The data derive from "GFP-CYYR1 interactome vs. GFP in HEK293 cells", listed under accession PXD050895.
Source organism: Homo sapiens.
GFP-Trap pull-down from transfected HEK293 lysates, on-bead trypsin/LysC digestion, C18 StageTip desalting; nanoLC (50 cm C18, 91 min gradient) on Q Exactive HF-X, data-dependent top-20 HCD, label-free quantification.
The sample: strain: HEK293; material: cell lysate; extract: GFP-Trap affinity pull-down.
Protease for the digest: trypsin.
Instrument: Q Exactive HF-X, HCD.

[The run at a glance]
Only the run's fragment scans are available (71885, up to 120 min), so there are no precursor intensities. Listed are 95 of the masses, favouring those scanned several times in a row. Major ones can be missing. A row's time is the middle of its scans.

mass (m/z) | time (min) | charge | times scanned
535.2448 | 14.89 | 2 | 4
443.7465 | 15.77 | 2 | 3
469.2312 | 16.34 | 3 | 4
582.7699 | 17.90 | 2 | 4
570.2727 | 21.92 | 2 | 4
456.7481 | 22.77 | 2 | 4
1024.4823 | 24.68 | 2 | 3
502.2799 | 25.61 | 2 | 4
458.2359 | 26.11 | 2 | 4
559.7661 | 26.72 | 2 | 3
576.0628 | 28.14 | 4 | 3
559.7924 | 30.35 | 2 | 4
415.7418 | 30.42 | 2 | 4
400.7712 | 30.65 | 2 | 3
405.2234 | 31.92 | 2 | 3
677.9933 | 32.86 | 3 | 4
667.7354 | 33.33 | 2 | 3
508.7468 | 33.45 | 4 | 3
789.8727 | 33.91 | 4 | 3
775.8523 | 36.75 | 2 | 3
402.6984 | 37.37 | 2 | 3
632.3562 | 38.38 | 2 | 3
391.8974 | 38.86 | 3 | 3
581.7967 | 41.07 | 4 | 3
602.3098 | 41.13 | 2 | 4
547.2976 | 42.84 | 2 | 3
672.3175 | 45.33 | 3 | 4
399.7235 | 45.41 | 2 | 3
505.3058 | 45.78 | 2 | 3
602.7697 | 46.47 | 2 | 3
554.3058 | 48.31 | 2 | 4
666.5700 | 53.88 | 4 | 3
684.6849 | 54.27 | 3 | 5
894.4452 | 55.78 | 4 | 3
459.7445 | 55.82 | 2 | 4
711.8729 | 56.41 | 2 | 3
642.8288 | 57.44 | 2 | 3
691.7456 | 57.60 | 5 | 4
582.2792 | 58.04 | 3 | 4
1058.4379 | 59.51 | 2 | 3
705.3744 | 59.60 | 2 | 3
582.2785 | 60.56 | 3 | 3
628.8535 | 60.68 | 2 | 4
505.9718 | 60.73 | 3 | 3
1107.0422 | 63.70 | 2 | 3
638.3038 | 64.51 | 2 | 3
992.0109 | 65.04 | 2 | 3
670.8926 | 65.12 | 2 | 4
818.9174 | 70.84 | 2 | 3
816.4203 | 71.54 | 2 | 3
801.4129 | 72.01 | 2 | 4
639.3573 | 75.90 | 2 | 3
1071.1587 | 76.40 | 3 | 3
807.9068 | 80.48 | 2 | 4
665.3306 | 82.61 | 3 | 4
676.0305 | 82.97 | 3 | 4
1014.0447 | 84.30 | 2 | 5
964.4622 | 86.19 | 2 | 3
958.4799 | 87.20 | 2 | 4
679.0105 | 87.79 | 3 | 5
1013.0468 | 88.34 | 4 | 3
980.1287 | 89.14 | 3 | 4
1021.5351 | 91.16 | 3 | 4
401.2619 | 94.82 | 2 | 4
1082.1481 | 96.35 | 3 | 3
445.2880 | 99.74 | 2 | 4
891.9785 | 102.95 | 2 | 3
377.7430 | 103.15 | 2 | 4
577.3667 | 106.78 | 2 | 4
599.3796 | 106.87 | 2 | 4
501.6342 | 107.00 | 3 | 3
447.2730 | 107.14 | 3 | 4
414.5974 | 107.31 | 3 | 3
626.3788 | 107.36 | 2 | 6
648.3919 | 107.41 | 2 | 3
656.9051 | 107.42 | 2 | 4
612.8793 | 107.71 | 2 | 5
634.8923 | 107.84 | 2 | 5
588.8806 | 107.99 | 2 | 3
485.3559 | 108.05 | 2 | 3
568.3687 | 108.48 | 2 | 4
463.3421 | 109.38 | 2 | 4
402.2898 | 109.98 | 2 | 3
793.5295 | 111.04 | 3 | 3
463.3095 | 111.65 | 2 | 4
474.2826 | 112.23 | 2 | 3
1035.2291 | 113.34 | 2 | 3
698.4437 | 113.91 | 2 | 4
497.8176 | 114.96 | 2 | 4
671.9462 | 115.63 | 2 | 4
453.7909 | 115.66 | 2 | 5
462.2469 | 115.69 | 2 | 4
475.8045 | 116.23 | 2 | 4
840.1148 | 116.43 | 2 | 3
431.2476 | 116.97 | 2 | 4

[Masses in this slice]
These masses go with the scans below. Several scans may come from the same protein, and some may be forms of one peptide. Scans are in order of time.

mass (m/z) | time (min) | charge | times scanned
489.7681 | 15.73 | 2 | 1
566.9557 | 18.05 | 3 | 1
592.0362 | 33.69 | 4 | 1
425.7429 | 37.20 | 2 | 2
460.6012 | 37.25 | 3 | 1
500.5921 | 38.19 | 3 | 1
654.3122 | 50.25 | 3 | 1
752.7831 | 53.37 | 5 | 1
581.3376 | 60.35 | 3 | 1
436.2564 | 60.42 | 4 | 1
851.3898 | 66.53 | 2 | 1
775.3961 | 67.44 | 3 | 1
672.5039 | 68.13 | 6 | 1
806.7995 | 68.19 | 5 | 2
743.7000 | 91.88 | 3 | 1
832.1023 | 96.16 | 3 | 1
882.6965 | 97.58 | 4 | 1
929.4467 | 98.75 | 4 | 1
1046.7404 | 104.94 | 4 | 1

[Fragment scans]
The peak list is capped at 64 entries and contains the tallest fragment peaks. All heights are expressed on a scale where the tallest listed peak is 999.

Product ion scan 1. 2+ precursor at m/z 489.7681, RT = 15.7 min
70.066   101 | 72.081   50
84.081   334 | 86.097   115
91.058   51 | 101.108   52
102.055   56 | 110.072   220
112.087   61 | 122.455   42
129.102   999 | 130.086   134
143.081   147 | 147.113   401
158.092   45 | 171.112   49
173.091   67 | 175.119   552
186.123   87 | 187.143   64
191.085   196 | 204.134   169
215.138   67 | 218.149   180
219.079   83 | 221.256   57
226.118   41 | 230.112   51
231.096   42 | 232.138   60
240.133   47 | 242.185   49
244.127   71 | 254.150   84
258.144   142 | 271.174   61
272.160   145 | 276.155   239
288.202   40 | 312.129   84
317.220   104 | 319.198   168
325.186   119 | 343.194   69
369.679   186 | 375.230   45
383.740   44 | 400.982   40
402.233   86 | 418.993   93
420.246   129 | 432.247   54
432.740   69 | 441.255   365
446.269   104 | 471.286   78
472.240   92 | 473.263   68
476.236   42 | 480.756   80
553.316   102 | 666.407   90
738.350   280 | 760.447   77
Peak annotations: y1 +K = 147.113, y2 +E = 276.155, y6 = 760.447, b2 +SM = 219.079, y1-H2O = 129.102, y1-NH3 = 130.086, y2-H2O = 258.144, b6-H2O++ = 343.194, a2 = 191.085, prec-H2O++ = 480.756, imm K-NH3 = 84.081, imm L/I = 86.097, imm K = 101.108, imm E = 102.055
Candidate: SMDKLKEK [probable]
From: Arginine--tRNA ligase, cytoplasmic (RARS1, P54136)

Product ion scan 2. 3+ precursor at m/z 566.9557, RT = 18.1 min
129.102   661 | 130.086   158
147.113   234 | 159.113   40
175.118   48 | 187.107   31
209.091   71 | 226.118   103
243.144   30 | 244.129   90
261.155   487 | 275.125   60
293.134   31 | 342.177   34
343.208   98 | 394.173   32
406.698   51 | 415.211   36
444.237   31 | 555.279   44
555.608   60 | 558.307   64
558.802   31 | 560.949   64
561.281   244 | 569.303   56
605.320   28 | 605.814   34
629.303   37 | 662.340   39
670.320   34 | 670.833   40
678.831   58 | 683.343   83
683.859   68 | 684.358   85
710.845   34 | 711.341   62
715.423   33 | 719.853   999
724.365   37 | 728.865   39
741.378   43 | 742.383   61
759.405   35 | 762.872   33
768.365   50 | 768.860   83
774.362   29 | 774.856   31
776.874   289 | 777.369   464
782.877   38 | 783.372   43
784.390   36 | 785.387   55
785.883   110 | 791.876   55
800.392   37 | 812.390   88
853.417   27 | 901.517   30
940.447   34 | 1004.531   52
Peak annotations: y1 +K = 147.113, y2 +N = 261.155, y6 = 759.405, y7++ +Q = 444.237, y11++ = 678.831, y13++ +SR = 800.392, b2 +VS = 187.107, b3 +R = 343.208, b5 +PE = 569.303, b6 +N = 683.343, b6++ = 342.177, b7 +E = 812.390, b7++ = 406.698, b8 +Q = 940.447, b10++ +LR = 605.320, b11++ +N = 662.340, b12++ +D = 719.853, b13++ +N = 776.874, y1-H2O = 129.102, y1-NH3 = 130.086, y2-H2O = 243.144, y2-NH3 = 244.129, y5-NH3 = 629.303, y6-NH3 = 742.383, y11-NH3++ = 670.320, y13-NH3++ = 791.876, b12-H2O++ = 710.845, b12-NH3++ = 711.341, b13-NH3++ = 768.365, a2 = 159.113, a7 = 784.390, prec-H2O+++ = 560.949, prec-NH3+++ = 561.281, b13-NH3++ 13C = 768.860, b13++ 13C = 777.369
Candidate: VSRPENEQLRNDNK [secure]
From: Protein LSM14 homolog A (LSM14A, Q8ND56)

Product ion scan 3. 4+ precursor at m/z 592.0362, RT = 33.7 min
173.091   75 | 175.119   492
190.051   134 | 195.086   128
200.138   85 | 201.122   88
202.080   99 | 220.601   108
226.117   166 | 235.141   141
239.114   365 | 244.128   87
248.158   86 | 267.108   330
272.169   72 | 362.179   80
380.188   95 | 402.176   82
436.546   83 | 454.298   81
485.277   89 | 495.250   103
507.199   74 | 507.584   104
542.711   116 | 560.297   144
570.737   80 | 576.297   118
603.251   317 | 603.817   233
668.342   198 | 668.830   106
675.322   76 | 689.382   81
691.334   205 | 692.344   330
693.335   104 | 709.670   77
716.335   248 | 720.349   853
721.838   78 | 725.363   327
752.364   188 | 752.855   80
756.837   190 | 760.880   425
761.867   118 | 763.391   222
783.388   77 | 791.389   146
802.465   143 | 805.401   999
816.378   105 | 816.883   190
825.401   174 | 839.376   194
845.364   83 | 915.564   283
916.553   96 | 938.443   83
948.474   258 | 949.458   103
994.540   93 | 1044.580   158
Peak annotations: y1 +R = 175.119, y8++ = 560.297, y9++ +S = 603.817, y10++ +E = 668.342, y11++ +N = 725.363, y12++ +A = 760.880, y12+++ = 507.584, y13++ +E = 825.401, y17+++ = 709.670, b2 +TH = 239.114, b3 +Y = 402.176, b5 +SN = 603.251, b6 +I = 716.335, y12-NH3++ = 752.364, y13-NH3++ = 816.883
Candidate: THYSNIEANESEEVRQFRR [secure]
From: Calpain small subunit 1 (CAPNS1, P04632)

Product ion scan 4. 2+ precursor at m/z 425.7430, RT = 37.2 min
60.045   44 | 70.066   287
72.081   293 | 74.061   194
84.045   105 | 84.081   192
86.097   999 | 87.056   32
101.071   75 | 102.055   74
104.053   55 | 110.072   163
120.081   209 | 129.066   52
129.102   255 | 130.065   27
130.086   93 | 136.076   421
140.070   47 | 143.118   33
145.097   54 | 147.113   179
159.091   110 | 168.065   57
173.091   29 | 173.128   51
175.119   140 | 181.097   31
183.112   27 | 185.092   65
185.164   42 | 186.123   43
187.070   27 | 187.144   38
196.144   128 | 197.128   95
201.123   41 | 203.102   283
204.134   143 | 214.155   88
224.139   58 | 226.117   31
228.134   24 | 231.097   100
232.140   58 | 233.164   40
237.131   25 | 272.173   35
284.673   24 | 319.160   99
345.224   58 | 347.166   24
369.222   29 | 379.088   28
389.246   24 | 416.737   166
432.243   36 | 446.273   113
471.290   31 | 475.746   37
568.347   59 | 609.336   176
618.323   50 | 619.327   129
Peak annotations: y1 +R = 175.119, y2 +G = 232.140, y3 +L = 345.224, y4 +T = 446.273, y5 +Y = 609.336, b2-H2O = 224.139, a1 = 101.071, a2 = 214.155, prec-H2O++ = 416.737, imm T = 74.061, imm Q-NH3 = 84.045, imm L/I = 86.097, imm Y = 136.076
Candidate: QIYTLGR [secure]
From: Muskelin (MKLN1, Q9UL63)

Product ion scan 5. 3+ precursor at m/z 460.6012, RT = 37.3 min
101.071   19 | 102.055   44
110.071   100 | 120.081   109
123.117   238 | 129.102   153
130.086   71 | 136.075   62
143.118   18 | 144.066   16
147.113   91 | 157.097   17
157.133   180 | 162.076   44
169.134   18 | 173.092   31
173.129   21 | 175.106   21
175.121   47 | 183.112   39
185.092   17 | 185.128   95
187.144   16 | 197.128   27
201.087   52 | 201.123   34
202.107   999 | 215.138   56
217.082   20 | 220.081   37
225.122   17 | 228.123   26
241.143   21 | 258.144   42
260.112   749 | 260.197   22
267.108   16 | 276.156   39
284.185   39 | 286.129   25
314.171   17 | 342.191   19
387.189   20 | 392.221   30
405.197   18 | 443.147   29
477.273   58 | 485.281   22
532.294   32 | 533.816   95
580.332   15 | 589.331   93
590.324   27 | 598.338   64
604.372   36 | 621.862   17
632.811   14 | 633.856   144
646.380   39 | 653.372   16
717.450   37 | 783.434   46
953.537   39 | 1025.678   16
Peak annotations: y1 +K = 147.113, y2 +E = 276.156, y3 +E = 405.197, y5 +LK = 646.380, y6 +H = 783.434, y6++ = 392.221, y8 +GL = 953.537, y8++ = 477.273, y9++ +L = 533.816, y10++ +E = 598.338, y11++ +A = 633.856, b2 +LA = 185.128, b3 +E = 314.171, y1-H2O = 129.102, y1-NH3 = 130.086, y2-H2O = 258.144, y3-H2O = 387.189, y10-H2O++ = 589.331, a2 = 157.133, imm E = 102.055, imm H = 110.071
Candidate: LAELGLHLKEEK [secure]
From: Calcium-binding and coiled-coil domain-containing protein 1 (CALCOCO1, Q9P1Z2)

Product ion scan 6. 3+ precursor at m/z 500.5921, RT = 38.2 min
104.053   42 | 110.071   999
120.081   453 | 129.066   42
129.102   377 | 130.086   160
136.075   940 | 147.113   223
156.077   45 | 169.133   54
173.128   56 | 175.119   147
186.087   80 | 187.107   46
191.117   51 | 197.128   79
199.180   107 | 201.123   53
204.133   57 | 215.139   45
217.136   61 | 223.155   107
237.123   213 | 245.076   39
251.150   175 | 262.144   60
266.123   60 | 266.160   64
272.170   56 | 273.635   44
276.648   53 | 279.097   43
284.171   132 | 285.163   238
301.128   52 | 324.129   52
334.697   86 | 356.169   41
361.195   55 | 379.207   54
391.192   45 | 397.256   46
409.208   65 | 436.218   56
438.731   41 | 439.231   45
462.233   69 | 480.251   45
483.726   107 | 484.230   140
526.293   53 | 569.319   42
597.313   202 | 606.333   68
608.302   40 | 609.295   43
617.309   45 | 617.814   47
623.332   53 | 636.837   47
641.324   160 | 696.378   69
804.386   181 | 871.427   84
Peak annotations: y1 +K = 147.113, y2 +H = 284.171, y3 +L = 397.256, y4 +E = 526.293, y5 +D = 641.324, y6 +Y = 804.386, b3 +FAH = 356.169, b4 +Q = 484.230, b5 +L = 597.313, b6 +V = 696.378, y1-H2O = 129.102, y1-NH3 = 130.086, y2-H2O = 266.160, a2 = 191.117, a5 = 569.319, internal LH-CO = 223.155, internal DE = 245.076, internal LH = 251.150, internal HQ = 266.123, internal YD = 279.097, internal HQL = 379.207, imm H = 110.071, imm F = 120.081, imm Y = 136.075
Candidate: FAHQLVYDELHK [secure]
From: Muskelin (MKLN1, Q9UL63)

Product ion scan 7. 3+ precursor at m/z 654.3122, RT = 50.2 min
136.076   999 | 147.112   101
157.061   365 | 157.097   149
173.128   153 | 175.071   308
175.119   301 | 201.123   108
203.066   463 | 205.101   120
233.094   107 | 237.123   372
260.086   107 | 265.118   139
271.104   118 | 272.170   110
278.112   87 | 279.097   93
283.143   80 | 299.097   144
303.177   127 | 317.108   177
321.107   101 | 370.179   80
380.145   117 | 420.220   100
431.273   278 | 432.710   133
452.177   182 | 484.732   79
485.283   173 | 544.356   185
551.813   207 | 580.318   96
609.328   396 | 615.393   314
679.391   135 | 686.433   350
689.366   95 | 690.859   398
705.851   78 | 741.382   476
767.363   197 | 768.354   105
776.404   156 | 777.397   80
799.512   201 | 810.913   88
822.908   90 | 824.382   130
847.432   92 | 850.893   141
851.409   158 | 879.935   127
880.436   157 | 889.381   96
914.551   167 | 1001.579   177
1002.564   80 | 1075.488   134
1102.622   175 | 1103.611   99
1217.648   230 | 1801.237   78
Peak annotations: y1 +R = 175.119, y2 +Q = 303.177, y3 +K = 431.273, y4 +I = 544.356, y5 +A = 615.393, y6 +A = 686.433, y7 +L = 799.512, y8 +D = 914.551, y9 +S = 1001.579, y10 +T = 1102.622, y10++ = 551.813, y11 +D = 1217.648, y11++ = 609.328, y12++ +Y = 690.859, y13++ +T = 741.382, y14++ +Y = 822.908, y16++ +GG = 879.935, b2 +SD = 203.066, b3 +G = 260.086, b4 +G = 317.108, b4-H2O = 299.097, a2 = 175.071, internal YT-CO = 237.123, internal YT = 265.118, internal GGY = 278.112, internal YD = 279.097, internal TYD = 380.145, imm Y = 136.076, y16++ 13C = 880.436
Candidate: SDGGYTYDTSDLAAIKQR [secure]
From: Arginine--tRNA ligase, cytoplasmic (RARS1, P54136)

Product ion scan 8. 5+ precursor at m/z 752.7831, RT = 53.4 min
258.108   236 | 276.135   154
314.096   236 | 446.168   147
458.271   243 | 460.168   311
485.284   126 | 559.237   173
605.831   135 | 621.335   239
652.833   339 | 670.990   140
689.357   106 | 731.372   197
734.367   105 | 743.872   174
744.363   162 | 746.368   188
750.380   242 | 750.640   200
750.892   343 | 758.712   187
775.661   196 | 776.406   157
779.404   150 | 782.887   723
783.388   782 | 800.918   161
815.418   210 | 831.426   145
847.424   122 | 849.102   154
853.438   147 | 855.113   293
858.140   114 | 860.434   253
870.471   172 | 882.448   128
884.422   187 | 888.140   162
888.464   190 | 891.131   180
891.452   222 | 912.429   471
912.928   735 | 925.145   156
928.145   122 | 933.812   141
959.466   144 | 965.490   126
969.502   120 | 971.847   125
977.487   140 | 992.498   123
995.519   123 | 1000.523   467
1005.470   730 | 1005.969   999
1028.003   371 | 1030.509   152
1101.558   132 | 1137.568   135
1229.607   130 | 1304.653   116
Peak annotations: y10++ = 605.831, y16++ = 969.502, y18+++ +GA = 689.357, y20++ +HA = 1137.568, y20+++ = 758.712, y22+++ +GI = 815.418, y24+++ +NL = 891.131, y25+++ +Q = 933.812, y27+++ +SL = 1000.523, b4 = 460.168, b5 +V = 559.237, b9 = 959.466, b19++ = 992.498, b21+++ +HA = 731.372, b25+++ = 882.448, b3-H2O = 314.096
Candidate: DSEQVTVSLQNLGIHAGAYHANLEPEDKTTVHRK picked at isotope +2 [favoured] / DSEQVTVSLQN[+0.9840]LGIHAGAYHANLEPEDKTTVHRK picked at isotope +1 [outside chance]
Either deamidation, or the instrument picked a heavier isotope.
From: ATP-dependent DNA helicase Q1 (RECQL, P46063), if the peptide is right

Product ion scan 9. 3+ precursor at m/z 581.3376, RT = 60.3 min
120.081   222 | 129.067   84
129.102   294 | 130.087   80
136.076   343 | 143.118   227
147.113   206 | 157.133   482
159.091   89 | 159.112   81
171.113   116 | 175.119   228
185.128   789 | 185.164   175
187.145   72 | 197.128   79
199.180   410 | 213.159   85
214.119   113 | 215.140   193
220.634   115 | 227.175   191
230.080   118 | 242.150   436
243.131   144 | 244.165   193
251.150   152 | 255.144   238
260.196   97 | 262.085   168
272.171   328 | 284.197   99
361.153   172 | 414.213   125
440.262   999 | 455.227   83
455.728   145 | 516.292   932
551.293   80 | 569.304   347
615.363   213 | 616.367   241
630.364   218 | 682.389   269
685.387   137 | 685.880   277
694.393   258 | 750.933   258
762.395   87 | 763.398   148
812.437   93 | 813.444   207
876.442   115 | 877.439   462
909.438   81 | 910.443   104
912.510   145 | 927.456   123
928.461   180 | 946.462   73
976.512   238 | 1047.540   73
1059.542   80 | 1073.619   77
Peak annotations: y1 +K = 147.113, y2 +L = 260.196, y3++ +I = 187.145, y9 = 1073.619, y11++ +SV = 630.364, y12++ +Q = 694.393, y13++ +L = 750.933, b2 +AG = 129.067, b3 +L = 242.150, y1-H2O = 129.102, y1-NH3 = 130.087, y12-H2O++ = 685.387, y12-NH3++ = 685.880
Candidate: AGLLQSVEAEKDKILK [secure]
From: Calcium-binding and coiled-coil domain-containing protein 1 (CALCOCO1, Q9P1Z2)
Likely interfering peptide: IHYLDTTTLIEPAPR (3+), giving y1 = 175.119, b2 = 251.150, y2 = 272.171, b3 = 414.213, y4 = 440.262, y5 = 569.304, y6 = 682.389

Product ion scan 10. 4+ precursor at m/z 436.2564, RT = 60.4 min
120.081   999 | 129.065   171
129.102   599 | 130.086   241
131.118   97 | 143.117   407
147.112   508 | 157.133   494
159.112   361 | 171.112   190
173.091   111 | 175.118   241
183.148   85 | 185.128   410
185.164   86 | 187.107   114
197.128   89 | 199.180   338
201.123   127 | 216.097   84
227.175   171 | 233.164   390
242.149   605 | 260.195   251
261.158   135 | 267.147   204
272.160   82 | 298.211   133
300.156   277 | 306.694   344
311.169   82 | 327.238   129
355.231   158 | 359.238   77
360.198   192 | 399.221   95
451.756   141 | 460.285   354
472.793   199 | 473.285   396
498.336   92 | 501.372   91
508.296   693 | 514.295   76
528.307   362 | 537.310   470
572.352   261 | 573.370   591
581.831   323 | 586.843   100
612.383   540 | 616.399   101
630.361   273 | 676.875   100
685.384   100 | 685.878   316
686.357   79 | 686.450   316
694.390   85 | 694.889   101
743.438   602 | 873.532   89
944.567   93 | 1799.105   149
The same neutral mass as scan 9, in a different charge state and at about the same time. Shared peaks include scan 9's b2, b3, y1, y2, y11++ and y12++.
Peak annotations: y1 +K = 147.112, y2 +L = 260.195, y4 +KI = 501.372, y5 +D = 616.399, y7 +EK = 873.532, y8 +A = 944.567, y8++ = 472.793, y9++ +E = 537.310, y10++ +V = 586.843, y11++ +S = 630.361, y12++ +Q = 694.390, b2 +AG = 129.065, b3 +L = 242.149, b4 +L = 355.231, y1-H2O = 129.102, y1-NH3 = 130.086, y9-H2O++ = 528.307, y12-H2O++ = 685.384, y12-NH3++ = 685.878, a4 = 327.238, internal VEA = 300.156, y12++ 13C = 694.889
Candidate: AGLLQSVEAEKDKILK [secure]
From: Calcium-binding and coiled-coil domain-containing protein 1 (CALCOCO1, Q9P1Z2)

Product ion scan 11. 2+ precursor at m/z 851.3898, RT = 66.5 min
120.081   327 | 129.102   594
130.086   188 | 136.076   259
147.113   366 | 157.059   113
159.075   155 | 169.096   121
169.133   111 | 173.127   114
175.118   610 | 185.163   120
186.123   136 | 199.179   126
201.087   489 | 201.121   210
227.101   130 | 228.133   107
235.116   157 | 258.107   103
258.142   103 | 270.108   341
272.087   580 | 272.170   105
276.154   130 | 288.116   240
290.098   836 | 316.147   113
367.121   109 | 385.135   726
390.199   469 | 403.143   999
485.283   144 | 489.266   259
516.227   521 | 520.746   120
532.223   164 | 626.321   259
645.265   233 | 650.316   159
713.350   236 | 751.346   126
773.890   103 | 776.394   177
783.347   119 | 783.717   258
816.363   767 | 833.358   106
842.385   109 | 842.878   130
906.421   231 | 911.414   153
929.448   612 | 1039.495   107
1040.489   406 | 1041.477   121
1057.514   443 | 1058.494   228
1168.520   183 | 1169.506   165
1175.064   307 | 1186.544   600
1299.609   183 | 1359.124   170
Peak annotations: y1 +K = 147.113, y2 +E = 276.154, y3 +N = 390.199, y4 +V = 489.266, y5 +H = 626.321, y6 +S = 713.350, y7 +C = 816.363, y8 +L = 929.448, y9 +Q = 1057.514, y10 +E = 1186.544, y11 +L = 1299.609, y11++ = 650.316, y13++ +SD = 751.346, b2 +[+42.0106]-AS = 201.087, b3 +S = 288.116, b4 +D = 403.143, b5 +L = 516.227, b6 +E = 645.265, y1-H2O = 129.102, y1-NH3 = 130.086, y2-H2O = 258.142, y9-H2O = 1039.495, y9-NH3 = 1040.489, y9-NH3++ = 520.746, y10-H2O = 1168.520, y10-NH3 = 1169.506, b3-H2O = 270.108, b4-H2O = 385.135, prec-H2O++ = 842.385, prec-NH3++ = 842.878, internal EQ = 258.107, internal SSD-H2O = 272.087, internal SSD = 290.098, internal SDL = 316.147
Candidate: [+42.0106]-ASSDLEQLCSHVNEK [secure]
From: SKA complex subunit 1 (SKA1, Q96BD8)

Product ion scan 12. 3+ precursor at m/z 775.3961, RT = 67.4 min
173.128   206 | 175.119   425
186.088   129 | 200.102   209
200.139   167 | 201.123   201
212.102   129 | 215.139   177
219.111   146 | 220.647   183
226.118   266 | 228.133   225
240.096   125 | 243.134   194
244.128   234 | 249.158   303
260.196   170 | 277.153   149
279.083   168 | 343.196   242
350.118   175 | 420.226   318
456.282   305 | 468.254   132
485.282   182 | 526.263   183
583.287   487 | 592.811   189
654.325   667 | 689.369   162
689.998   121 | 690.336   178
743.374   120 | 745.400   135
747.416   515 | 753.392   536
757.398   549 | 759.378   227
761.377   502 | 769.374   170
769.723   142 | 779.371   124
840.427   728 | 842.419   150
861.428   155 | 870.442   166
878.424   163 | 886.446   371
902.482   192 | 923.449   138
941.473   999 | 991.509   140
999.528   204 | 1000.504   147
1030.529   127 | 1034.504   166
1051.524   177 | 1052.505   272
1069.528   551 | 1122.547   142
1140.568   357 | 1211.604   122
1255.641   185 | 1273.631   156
Peak annotations: y2 +IK = 260.196, y4 +GC = 420.226, y5 +Y = 583.287, y6 +A = 654.325, y7 +V = 753.392, y8 +S = 840.427, y9 +T = 941.473, y10 +Q = 1069.528, y11 +A = 1140.568, y12 +A = 1211.604, b2 +DK = 244.128, b3 +V = 343.196, b4 +L = 456.282, b7 +TAE = 757.398, b8 +E = 886.446, b9 +L = 999.528, b11++ +NA = 592.811, b12 +A = 1255.641, y10-H2O = 1051.524, y10-NH3 = 1052.505, y10-H2O++ = 526.263, y11-H2O = 1122.547, b2-H2O = 226.118, prec-NH3+++ = 769.723, internal NA = 186.088, internal AQ = 200.102, internal LN-CO = 200.139, internal LT = 215.139, internal LN = 228.133, internal EL = 243.134
Candidate: DKVLTAEELNAAQTSVAYGCIK [secure]
From: Arginine--tRNA ligase, cytoplasmic (RARS1, P54136)

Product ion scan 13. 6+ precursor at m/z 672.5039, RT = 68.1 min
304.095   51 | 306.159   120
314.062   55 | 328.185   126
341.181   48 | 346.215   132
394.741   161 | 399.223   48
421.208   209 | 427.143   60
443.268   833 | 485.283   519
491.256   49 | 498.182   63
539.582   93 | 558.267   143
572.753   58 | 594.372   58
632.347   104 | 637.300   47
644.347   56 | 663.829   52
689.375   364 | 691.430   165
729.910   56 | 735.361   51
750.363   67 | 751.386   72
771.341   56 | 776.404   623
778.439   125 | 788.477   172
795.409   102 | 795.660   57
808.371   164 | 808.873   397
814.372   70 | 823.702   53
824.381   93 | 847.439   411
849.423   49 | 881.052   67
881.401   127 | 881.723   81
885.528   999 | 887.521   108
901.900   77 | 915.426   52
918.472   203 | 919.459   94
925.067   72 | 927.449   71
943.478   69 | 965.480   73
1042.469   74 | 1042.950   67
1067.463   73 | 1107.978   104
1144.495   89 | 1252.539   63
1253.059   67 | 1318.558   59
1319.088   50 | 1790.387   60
Peak annotations: y5 = 594.372, y6 +P = 691.430, y6++ = 346.215, y7 +P = 788.477, y7++ = 394.741, y8 +P = 885.528, y8++ = 443.268, y13++ = 729.910, y14++ +P = 778.439, internal MGD = 304.095, internal EPPP = 421.208, internal DQWK = 558.267
Candidate: FIMGDSSVQDQWKELSHEDLEPPPEHIPPPPRPPK [uncertain]
From: Tyrosine-protein phosphatase non-receptor type 1 (PTPN1, P18031), if the peptide is right

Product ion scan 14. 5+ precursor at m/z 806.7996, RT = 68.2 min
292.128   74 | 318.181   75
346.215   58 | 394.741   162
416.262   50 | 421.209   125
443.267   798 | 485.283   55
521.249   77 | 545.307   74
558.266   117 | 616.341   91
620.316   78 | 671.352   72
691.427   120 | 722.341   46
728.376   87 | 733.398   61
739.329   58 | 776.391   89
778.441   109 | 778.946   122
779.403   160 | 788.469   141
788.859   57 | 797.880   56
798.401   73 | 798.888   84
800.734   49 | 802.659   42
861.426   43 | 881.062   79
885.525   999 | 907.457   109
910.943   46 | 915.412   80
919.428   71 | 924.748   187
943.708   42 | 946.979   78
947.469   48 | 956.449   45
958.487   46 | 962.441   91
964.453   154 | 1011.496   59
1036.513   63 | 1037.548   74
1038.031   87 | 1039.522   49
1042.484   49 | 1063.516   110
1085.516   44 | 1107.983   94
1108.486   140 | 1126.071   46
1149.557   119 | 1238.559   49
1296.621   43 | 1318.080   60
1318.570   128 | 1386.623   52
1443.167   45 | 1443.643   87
Peak annotations: y6 = 691.427, y6++ = 346.215, y7 +P = 788.469, y7++ = 394.741, y8 +P = 885.525, y8++ = 443.267, y14++ = 778.441, b19-H2O++ = 1107.983, b19-NH3++ = 1108.486, internal EPPP = 421.209, internal DQWK = 558.266, internal PPPEHI = 671.352, y14++ 13C = 778.946
Candidate: FIMGDSSVQDQWKELSHEDLEPPPEHIPPPPRPPK [uncertain]
From: Tyrosine-protein phosphatase non-receptor type 1 (PTPN1, P18031), if the peptide is right

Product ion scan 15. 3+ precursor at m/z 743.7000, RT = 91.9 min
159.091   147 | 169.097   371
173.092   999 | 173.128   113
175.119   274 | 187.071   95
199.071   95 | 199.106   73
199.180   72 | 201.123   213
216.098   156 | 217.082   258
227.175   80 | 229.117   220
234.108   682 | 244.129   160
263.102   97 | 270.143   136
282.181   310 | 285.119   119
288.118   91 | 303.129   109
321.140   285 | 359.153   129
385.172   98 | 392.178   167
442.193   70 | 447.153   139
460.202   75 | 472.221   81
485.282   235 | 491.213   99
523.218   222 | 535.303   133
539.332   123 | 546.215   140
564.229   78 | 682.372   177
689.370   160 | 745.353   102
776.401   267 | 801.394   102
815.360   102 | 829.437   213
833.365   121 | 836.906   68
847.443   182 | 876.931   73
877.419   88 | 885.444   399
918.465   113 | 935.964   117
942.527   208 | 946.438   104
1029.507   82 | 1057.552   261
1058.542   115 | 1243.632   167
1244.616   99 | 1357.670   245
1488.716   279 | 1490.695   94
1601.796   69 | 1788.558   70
Peak annotations: y1 +R = 175.119, y4 +TMK = 535.303, y5 +F = 682.372, y6 +F = 829.437, y7 +L = 942.527, y8 +D = 1057.552, y9 +W = 1243.632, y10 +N = 1357.670, y11 +M = 1488.716, y12 +I = 1601.796, y12++ = 801.394, y13++ +A = 836.906, y14++ +P = 885.444, y15++ +T = 935.964, b2 +TA = 173.092, b3 +A = 244.129, b4 +D = 359.153, b5 +T = 460.202, y14-NH3++ = 876.931, b5-H2O = 442.193, internal TPA = 270.143, internal PAI = 282.181, internal ADT = 288.118, internal ADTP = 385.172, imm W = 159.091
Candidate: TAADTPAIMNWDLFFTMKR [secure]
From: Prolyl endopeptidase-like (PREPL, Q4J6C6)
Likely interfering peptide: IDFDSVSSIMASSQ (2+), giving b2 = 229.117, y2 = 234.108, y3 = 321.140, y4 = 392.178, b4 = 491.213, y5 = 523.218

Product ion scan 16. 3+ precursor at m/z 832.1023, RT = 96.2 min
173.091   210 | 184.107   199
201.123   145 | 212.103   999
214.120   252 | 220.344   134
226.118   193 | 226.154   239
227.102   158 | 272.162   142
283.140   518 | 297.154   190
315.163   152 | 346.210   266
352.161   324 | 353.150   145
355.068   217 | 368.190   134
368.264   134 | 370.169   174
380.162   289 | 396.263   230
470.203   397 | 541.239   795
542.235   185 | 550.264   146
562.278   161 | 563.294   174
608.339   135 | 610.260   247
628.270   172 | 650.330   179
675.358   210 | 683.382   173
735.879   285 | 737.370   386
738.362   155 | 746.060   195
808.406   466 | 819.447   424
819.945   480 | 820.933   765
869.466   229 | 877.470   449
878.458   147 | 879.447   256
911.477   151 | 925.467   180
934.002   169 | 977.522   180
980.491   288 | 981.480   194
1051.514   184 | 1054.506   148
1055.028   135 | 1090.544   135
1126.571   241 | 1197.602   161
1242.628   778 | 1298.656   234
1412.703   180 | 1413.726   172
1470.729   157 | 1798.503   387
Peak annotations: y3 +AQK = 346.210, y5 +TD = 562.278, y6 +L = 675.358, y10 = 1126.571, y11 +A = 1197.602, y12 +T = 1298.656, y14 +TA = 1470.729, y14++ = 735.879, y16++ +GL = 820.933, y17++ +I = 877.470, y18++ +L = 934.002, y19++ +S = 977.522, y22+++ +PNA = 746.060, b4 = 470.203, b5 +A = 541.239, b6 +S = 628.270, b9 +LIG = 911.477, b6-H2O = 610.260, internal PNA = 283.140, internal PNAS = 370.169
Candidate: [-17.0265]-QFPNASLIGLTATATNHVLTDAQK [secure]
From: ATP-dependent DNA helicase Q1 (RECQL, P46063)
Likely interfering peptide: LCYVALDFEQEMATAASSSSLEK (3+), giving b3 = 380.162, b5 = 550.264, y6 = 650.330, y11 = 1051.514

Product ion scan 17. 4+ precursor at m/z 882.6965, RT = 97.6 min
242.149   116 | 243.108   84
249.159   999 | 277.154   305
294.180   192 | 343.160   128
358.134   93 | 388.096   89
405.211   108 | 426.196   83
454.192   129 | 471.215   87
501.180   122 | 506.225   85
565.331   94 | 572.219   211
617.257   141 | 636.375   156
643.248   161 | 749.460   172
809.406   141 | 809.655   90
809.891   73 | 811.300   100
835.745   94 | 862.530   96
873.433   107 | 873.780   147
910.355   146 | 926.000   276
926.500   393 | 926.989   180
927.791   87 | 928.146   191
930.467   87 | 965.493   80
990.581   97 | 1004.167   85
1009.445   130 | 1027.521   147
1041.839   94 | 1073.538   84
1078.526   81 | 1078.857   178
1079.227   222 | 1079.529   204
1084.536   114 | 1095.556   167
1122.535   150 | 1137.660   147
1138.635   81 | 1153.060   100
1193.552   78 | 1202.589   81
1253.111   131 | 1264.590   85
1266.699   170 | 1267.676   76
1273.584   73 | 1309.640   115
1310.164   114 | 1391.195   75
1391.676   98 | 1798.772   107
Peak annotations: y2 +FK = 294.180, y5 +SAL = 565.331, y6 +A = 636.375, y7 +L = 749.460, y8 +L = 862.530, y9 +Q = 990.581, y10 +F = 1137.660, y11 +E = 1266.699, y16++ = 926.000, y19++ +HSD = 1095.556, y20++ +D = 1153.060, y21++ +V = 1202.589, y22++ +T = 1253.111, y22+++ = 835.745, y23++ +I = 1309.640, y23+++ = 873.433, y24++ +Y = 1391.195, y24+++ = 927.791, y25+++ +L = 965.493, y27+++ +ND = 1041.839, y28+++ +Q = 1084.536, b2 +YL = 277.154, b3 +Q = 405.211, b28+++ = 1078.857, b5-NH3 = 617.257, b19-H2O++ = 1122.535, a2 = 249.159, internal LQ = 242.149, internal QN = 243.108, internal NDL = 343.160, internal QND = 358.134, internal LQND = 471.215, y16++ 13C = 926.500
Candidate: YLQNDLYITVDHSDPEETKEFQLLASALFK [secure]
From: Muskelin (MKLN1, Q9UL63)

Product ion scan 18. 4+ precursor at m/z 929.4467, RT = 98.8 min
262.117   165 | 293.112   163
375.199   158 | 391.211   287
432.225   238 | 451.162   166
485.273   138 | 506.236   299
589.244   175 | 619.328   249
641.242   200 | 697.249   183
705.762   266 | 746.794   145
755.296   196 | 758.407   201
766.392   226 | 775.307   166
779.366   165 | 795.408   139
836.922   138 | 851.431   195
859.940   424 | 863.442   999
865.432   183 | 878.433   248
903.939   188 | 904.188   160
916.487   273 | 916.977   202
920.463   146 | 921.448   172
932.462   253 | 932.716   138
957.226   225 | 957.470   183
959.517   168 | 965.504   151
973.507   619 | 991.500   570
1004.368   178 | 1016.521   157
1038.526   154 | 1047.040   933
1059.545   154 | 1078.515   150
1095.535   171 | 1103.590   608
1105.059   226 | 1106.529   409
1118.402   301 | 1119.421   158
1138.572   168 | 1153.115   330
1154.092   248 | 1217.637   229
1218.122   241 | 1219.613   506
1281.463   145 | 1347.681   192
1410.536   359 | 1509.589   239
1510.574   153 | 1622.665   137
Peak annotations: y3 +CIR = 391.211, y4 +D = 506.236, y5 +I = 619.328, y6 +F = 766.392, y7 +P = 863.442, y7++ = 432.225, y8 +Q = 991.500, y9 +D = 1106.529, y10 +L = 1219.613, y13++ +ELK = 795.408, y14++ +E = 859.940, y15++ +L = 916.487, y16++ +N = 973.507, y17++ +F = 1047.040, y18++ +L = 1103.590, y19++ +V = 1153.115, y20++ +E = 1217.637, b5 = 589.244, b7 +AD = 775.307, b9 +ND = 1004.368, b10 +N = 1118.402, b11 +Y = 1281.463, b11++ = 641.242, b12 +E = 1410.536, b12++ = 705.762, b13 +V = 1509.589, b13++ = 755.296, b14 +L = 1622.665, y14-NH3++ = 851.431, y17-NH3++ = 1038.526, y22-NH3++ = 1347.681, b12-NH3++ = 697.249, b13-NH3++ = 746.794, internal FN = 262.117, internal YE = 293.112, internal LFN = 375.199, internal KLDQ = 485.273
Candidate: SKDEEADNDNYEVLFNLEELKLDQPFIDCIR [probable]
From: Prolyl endopeptidase-like (PREPL, Q4J6C6)

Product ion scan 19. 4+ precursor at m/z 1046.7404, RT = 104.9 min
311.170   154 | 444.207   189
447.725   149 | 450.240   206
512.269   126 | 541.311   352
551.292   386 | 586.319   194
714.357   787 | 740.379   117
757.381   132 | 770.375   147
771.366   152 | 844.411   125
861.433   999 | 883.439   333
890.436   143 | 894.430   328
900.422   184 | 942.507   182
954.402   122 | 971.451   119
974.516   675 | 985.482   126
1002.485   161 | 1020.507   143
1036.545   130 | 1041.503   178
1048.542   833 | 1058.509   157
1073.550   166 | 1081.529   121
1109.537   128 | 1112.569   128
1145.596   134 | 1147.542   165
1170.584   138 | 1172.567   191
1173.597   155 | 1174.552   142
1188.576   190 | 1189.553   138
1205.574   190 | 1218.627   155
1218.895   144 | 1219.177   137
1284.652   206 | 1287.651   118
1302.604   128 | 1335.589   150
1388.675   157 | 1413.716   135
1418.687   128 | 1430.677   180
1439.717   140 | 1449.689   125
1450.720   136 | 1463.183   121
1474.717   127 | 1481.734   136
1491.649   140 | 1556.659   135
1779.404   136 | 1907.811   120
Peak annotations: y3 +FQR = 450.240, y4 +T = 551.292, y5 +Y = 714.357, y6 +F = 861.433, y7 +L = 974.516, y18++ = 1174.552, b4 = 444.207, b7 +PVM = 771.366, b8 +E = 900.422, b9 +A = 971.451, b11 +SF = 1205.574, b12 +P = 1302.604, y6-NH3 = 844.411, y9-H2O = 1170.584, internal PNV = 311.170
Candidate: LSDQPVMEASFPNVSSFEWVKDEEDEDVLFYTFQR [probable]
From: Prolyl endopeptidase-like (PREPL, Q4J6C6)

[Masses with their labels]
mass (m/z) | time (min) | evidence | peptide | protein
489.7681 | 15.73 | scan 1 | SMDKLKEK | RARS1
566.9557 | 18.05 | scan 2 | VSRPENEQLRNDNK | LSM14A
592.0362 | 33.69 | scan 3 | THYSNIEANESEEVRQFRR | CAPNS1
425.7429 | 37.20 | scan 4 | QIYTLGR | MKLN1
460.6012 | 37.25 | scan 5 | LAELGLHLKEEK | CALCOCO1
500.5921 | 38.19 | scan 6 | FAHQLVYDELHK | MKLN1
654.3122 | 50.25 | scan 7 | SDGGYTYDTSDLAAIKQR | RARS1
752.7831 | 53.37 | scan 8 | DSEQVTVSLQNLGIHAGAYHANLEPEDKTTVHRK picked at isotope +2 (uncertain) | RECQL, if the peptide is right
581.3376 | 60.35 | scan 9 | AGLLQSVEAEKDKILK | CALCOCO1
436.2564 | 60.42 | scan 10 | AGLLQSVEAEKDKILK | CALCOCO1
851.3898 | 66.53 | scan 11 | [+42.0106]-ASSDLEQLCSHVNEK | SKA1
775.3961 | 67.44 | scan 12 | DKVLTAEELNAAQTSVAYGCIK | RARS1
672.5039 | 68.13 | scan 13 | FIMGDSSVQDQWKELSHEDLEPPPEHIPPPPRPPK (uncertain) | PTPN1, if the peptide is right
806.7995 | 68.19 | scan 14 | FIMGDSSVQDQWKELSHEDLEPPPEHIPPPPRPPK (uncertain) | PTPN1, if the peptide is right
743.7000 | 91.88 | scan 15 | TAADTPAIMNWDLFFTMKR | PREPL
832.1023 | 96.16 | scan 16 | [-17.0265]-QFPNASLIGLTATATNHVLTDAQK | RECQL
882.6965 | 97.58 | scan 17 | YLQNDLYITVDHSDPEETKEFQLLASALFK | MKLN1
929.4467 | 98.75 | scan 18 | SKDEEADNDNYEVLFNLEELKLDQPFIDCIR | PREPL
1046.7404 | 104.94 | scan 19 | LSDQPVMEASFPNVSSFEWVKDEEDEDVLFYTFQR | PREPL

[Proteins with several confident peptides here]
- Scans 1, 7 and 12: 3 peptides of Arginine--tRNA ligase, cytoplasmic (RARS1, P54136). These scans cover residues 378-395, 473-480 and 483-504 of its 660 residues.
- Scans 4, 6 and 17: 3 peptides of Muskelin (MKLN1, Q9UL63). These scans cover residues 339-345, 585-596 and 658-687 of its 735 residues.
- Scans 5, 9 and 10: 2 peptides of Calcium-binding and coiled-coil domain-containing protein 1 (CALCOCO1, Q9P1Z2). These scans cover residues 394-405 and 413-428 of its 691 residues.
- Scans 15, 18 and 19: 3 peptides of Prolyl endopeptidase-like (PREPL, Q4J6C6). These scans cover residues 132-162, 189-223 and 327-345 of its 727 residues.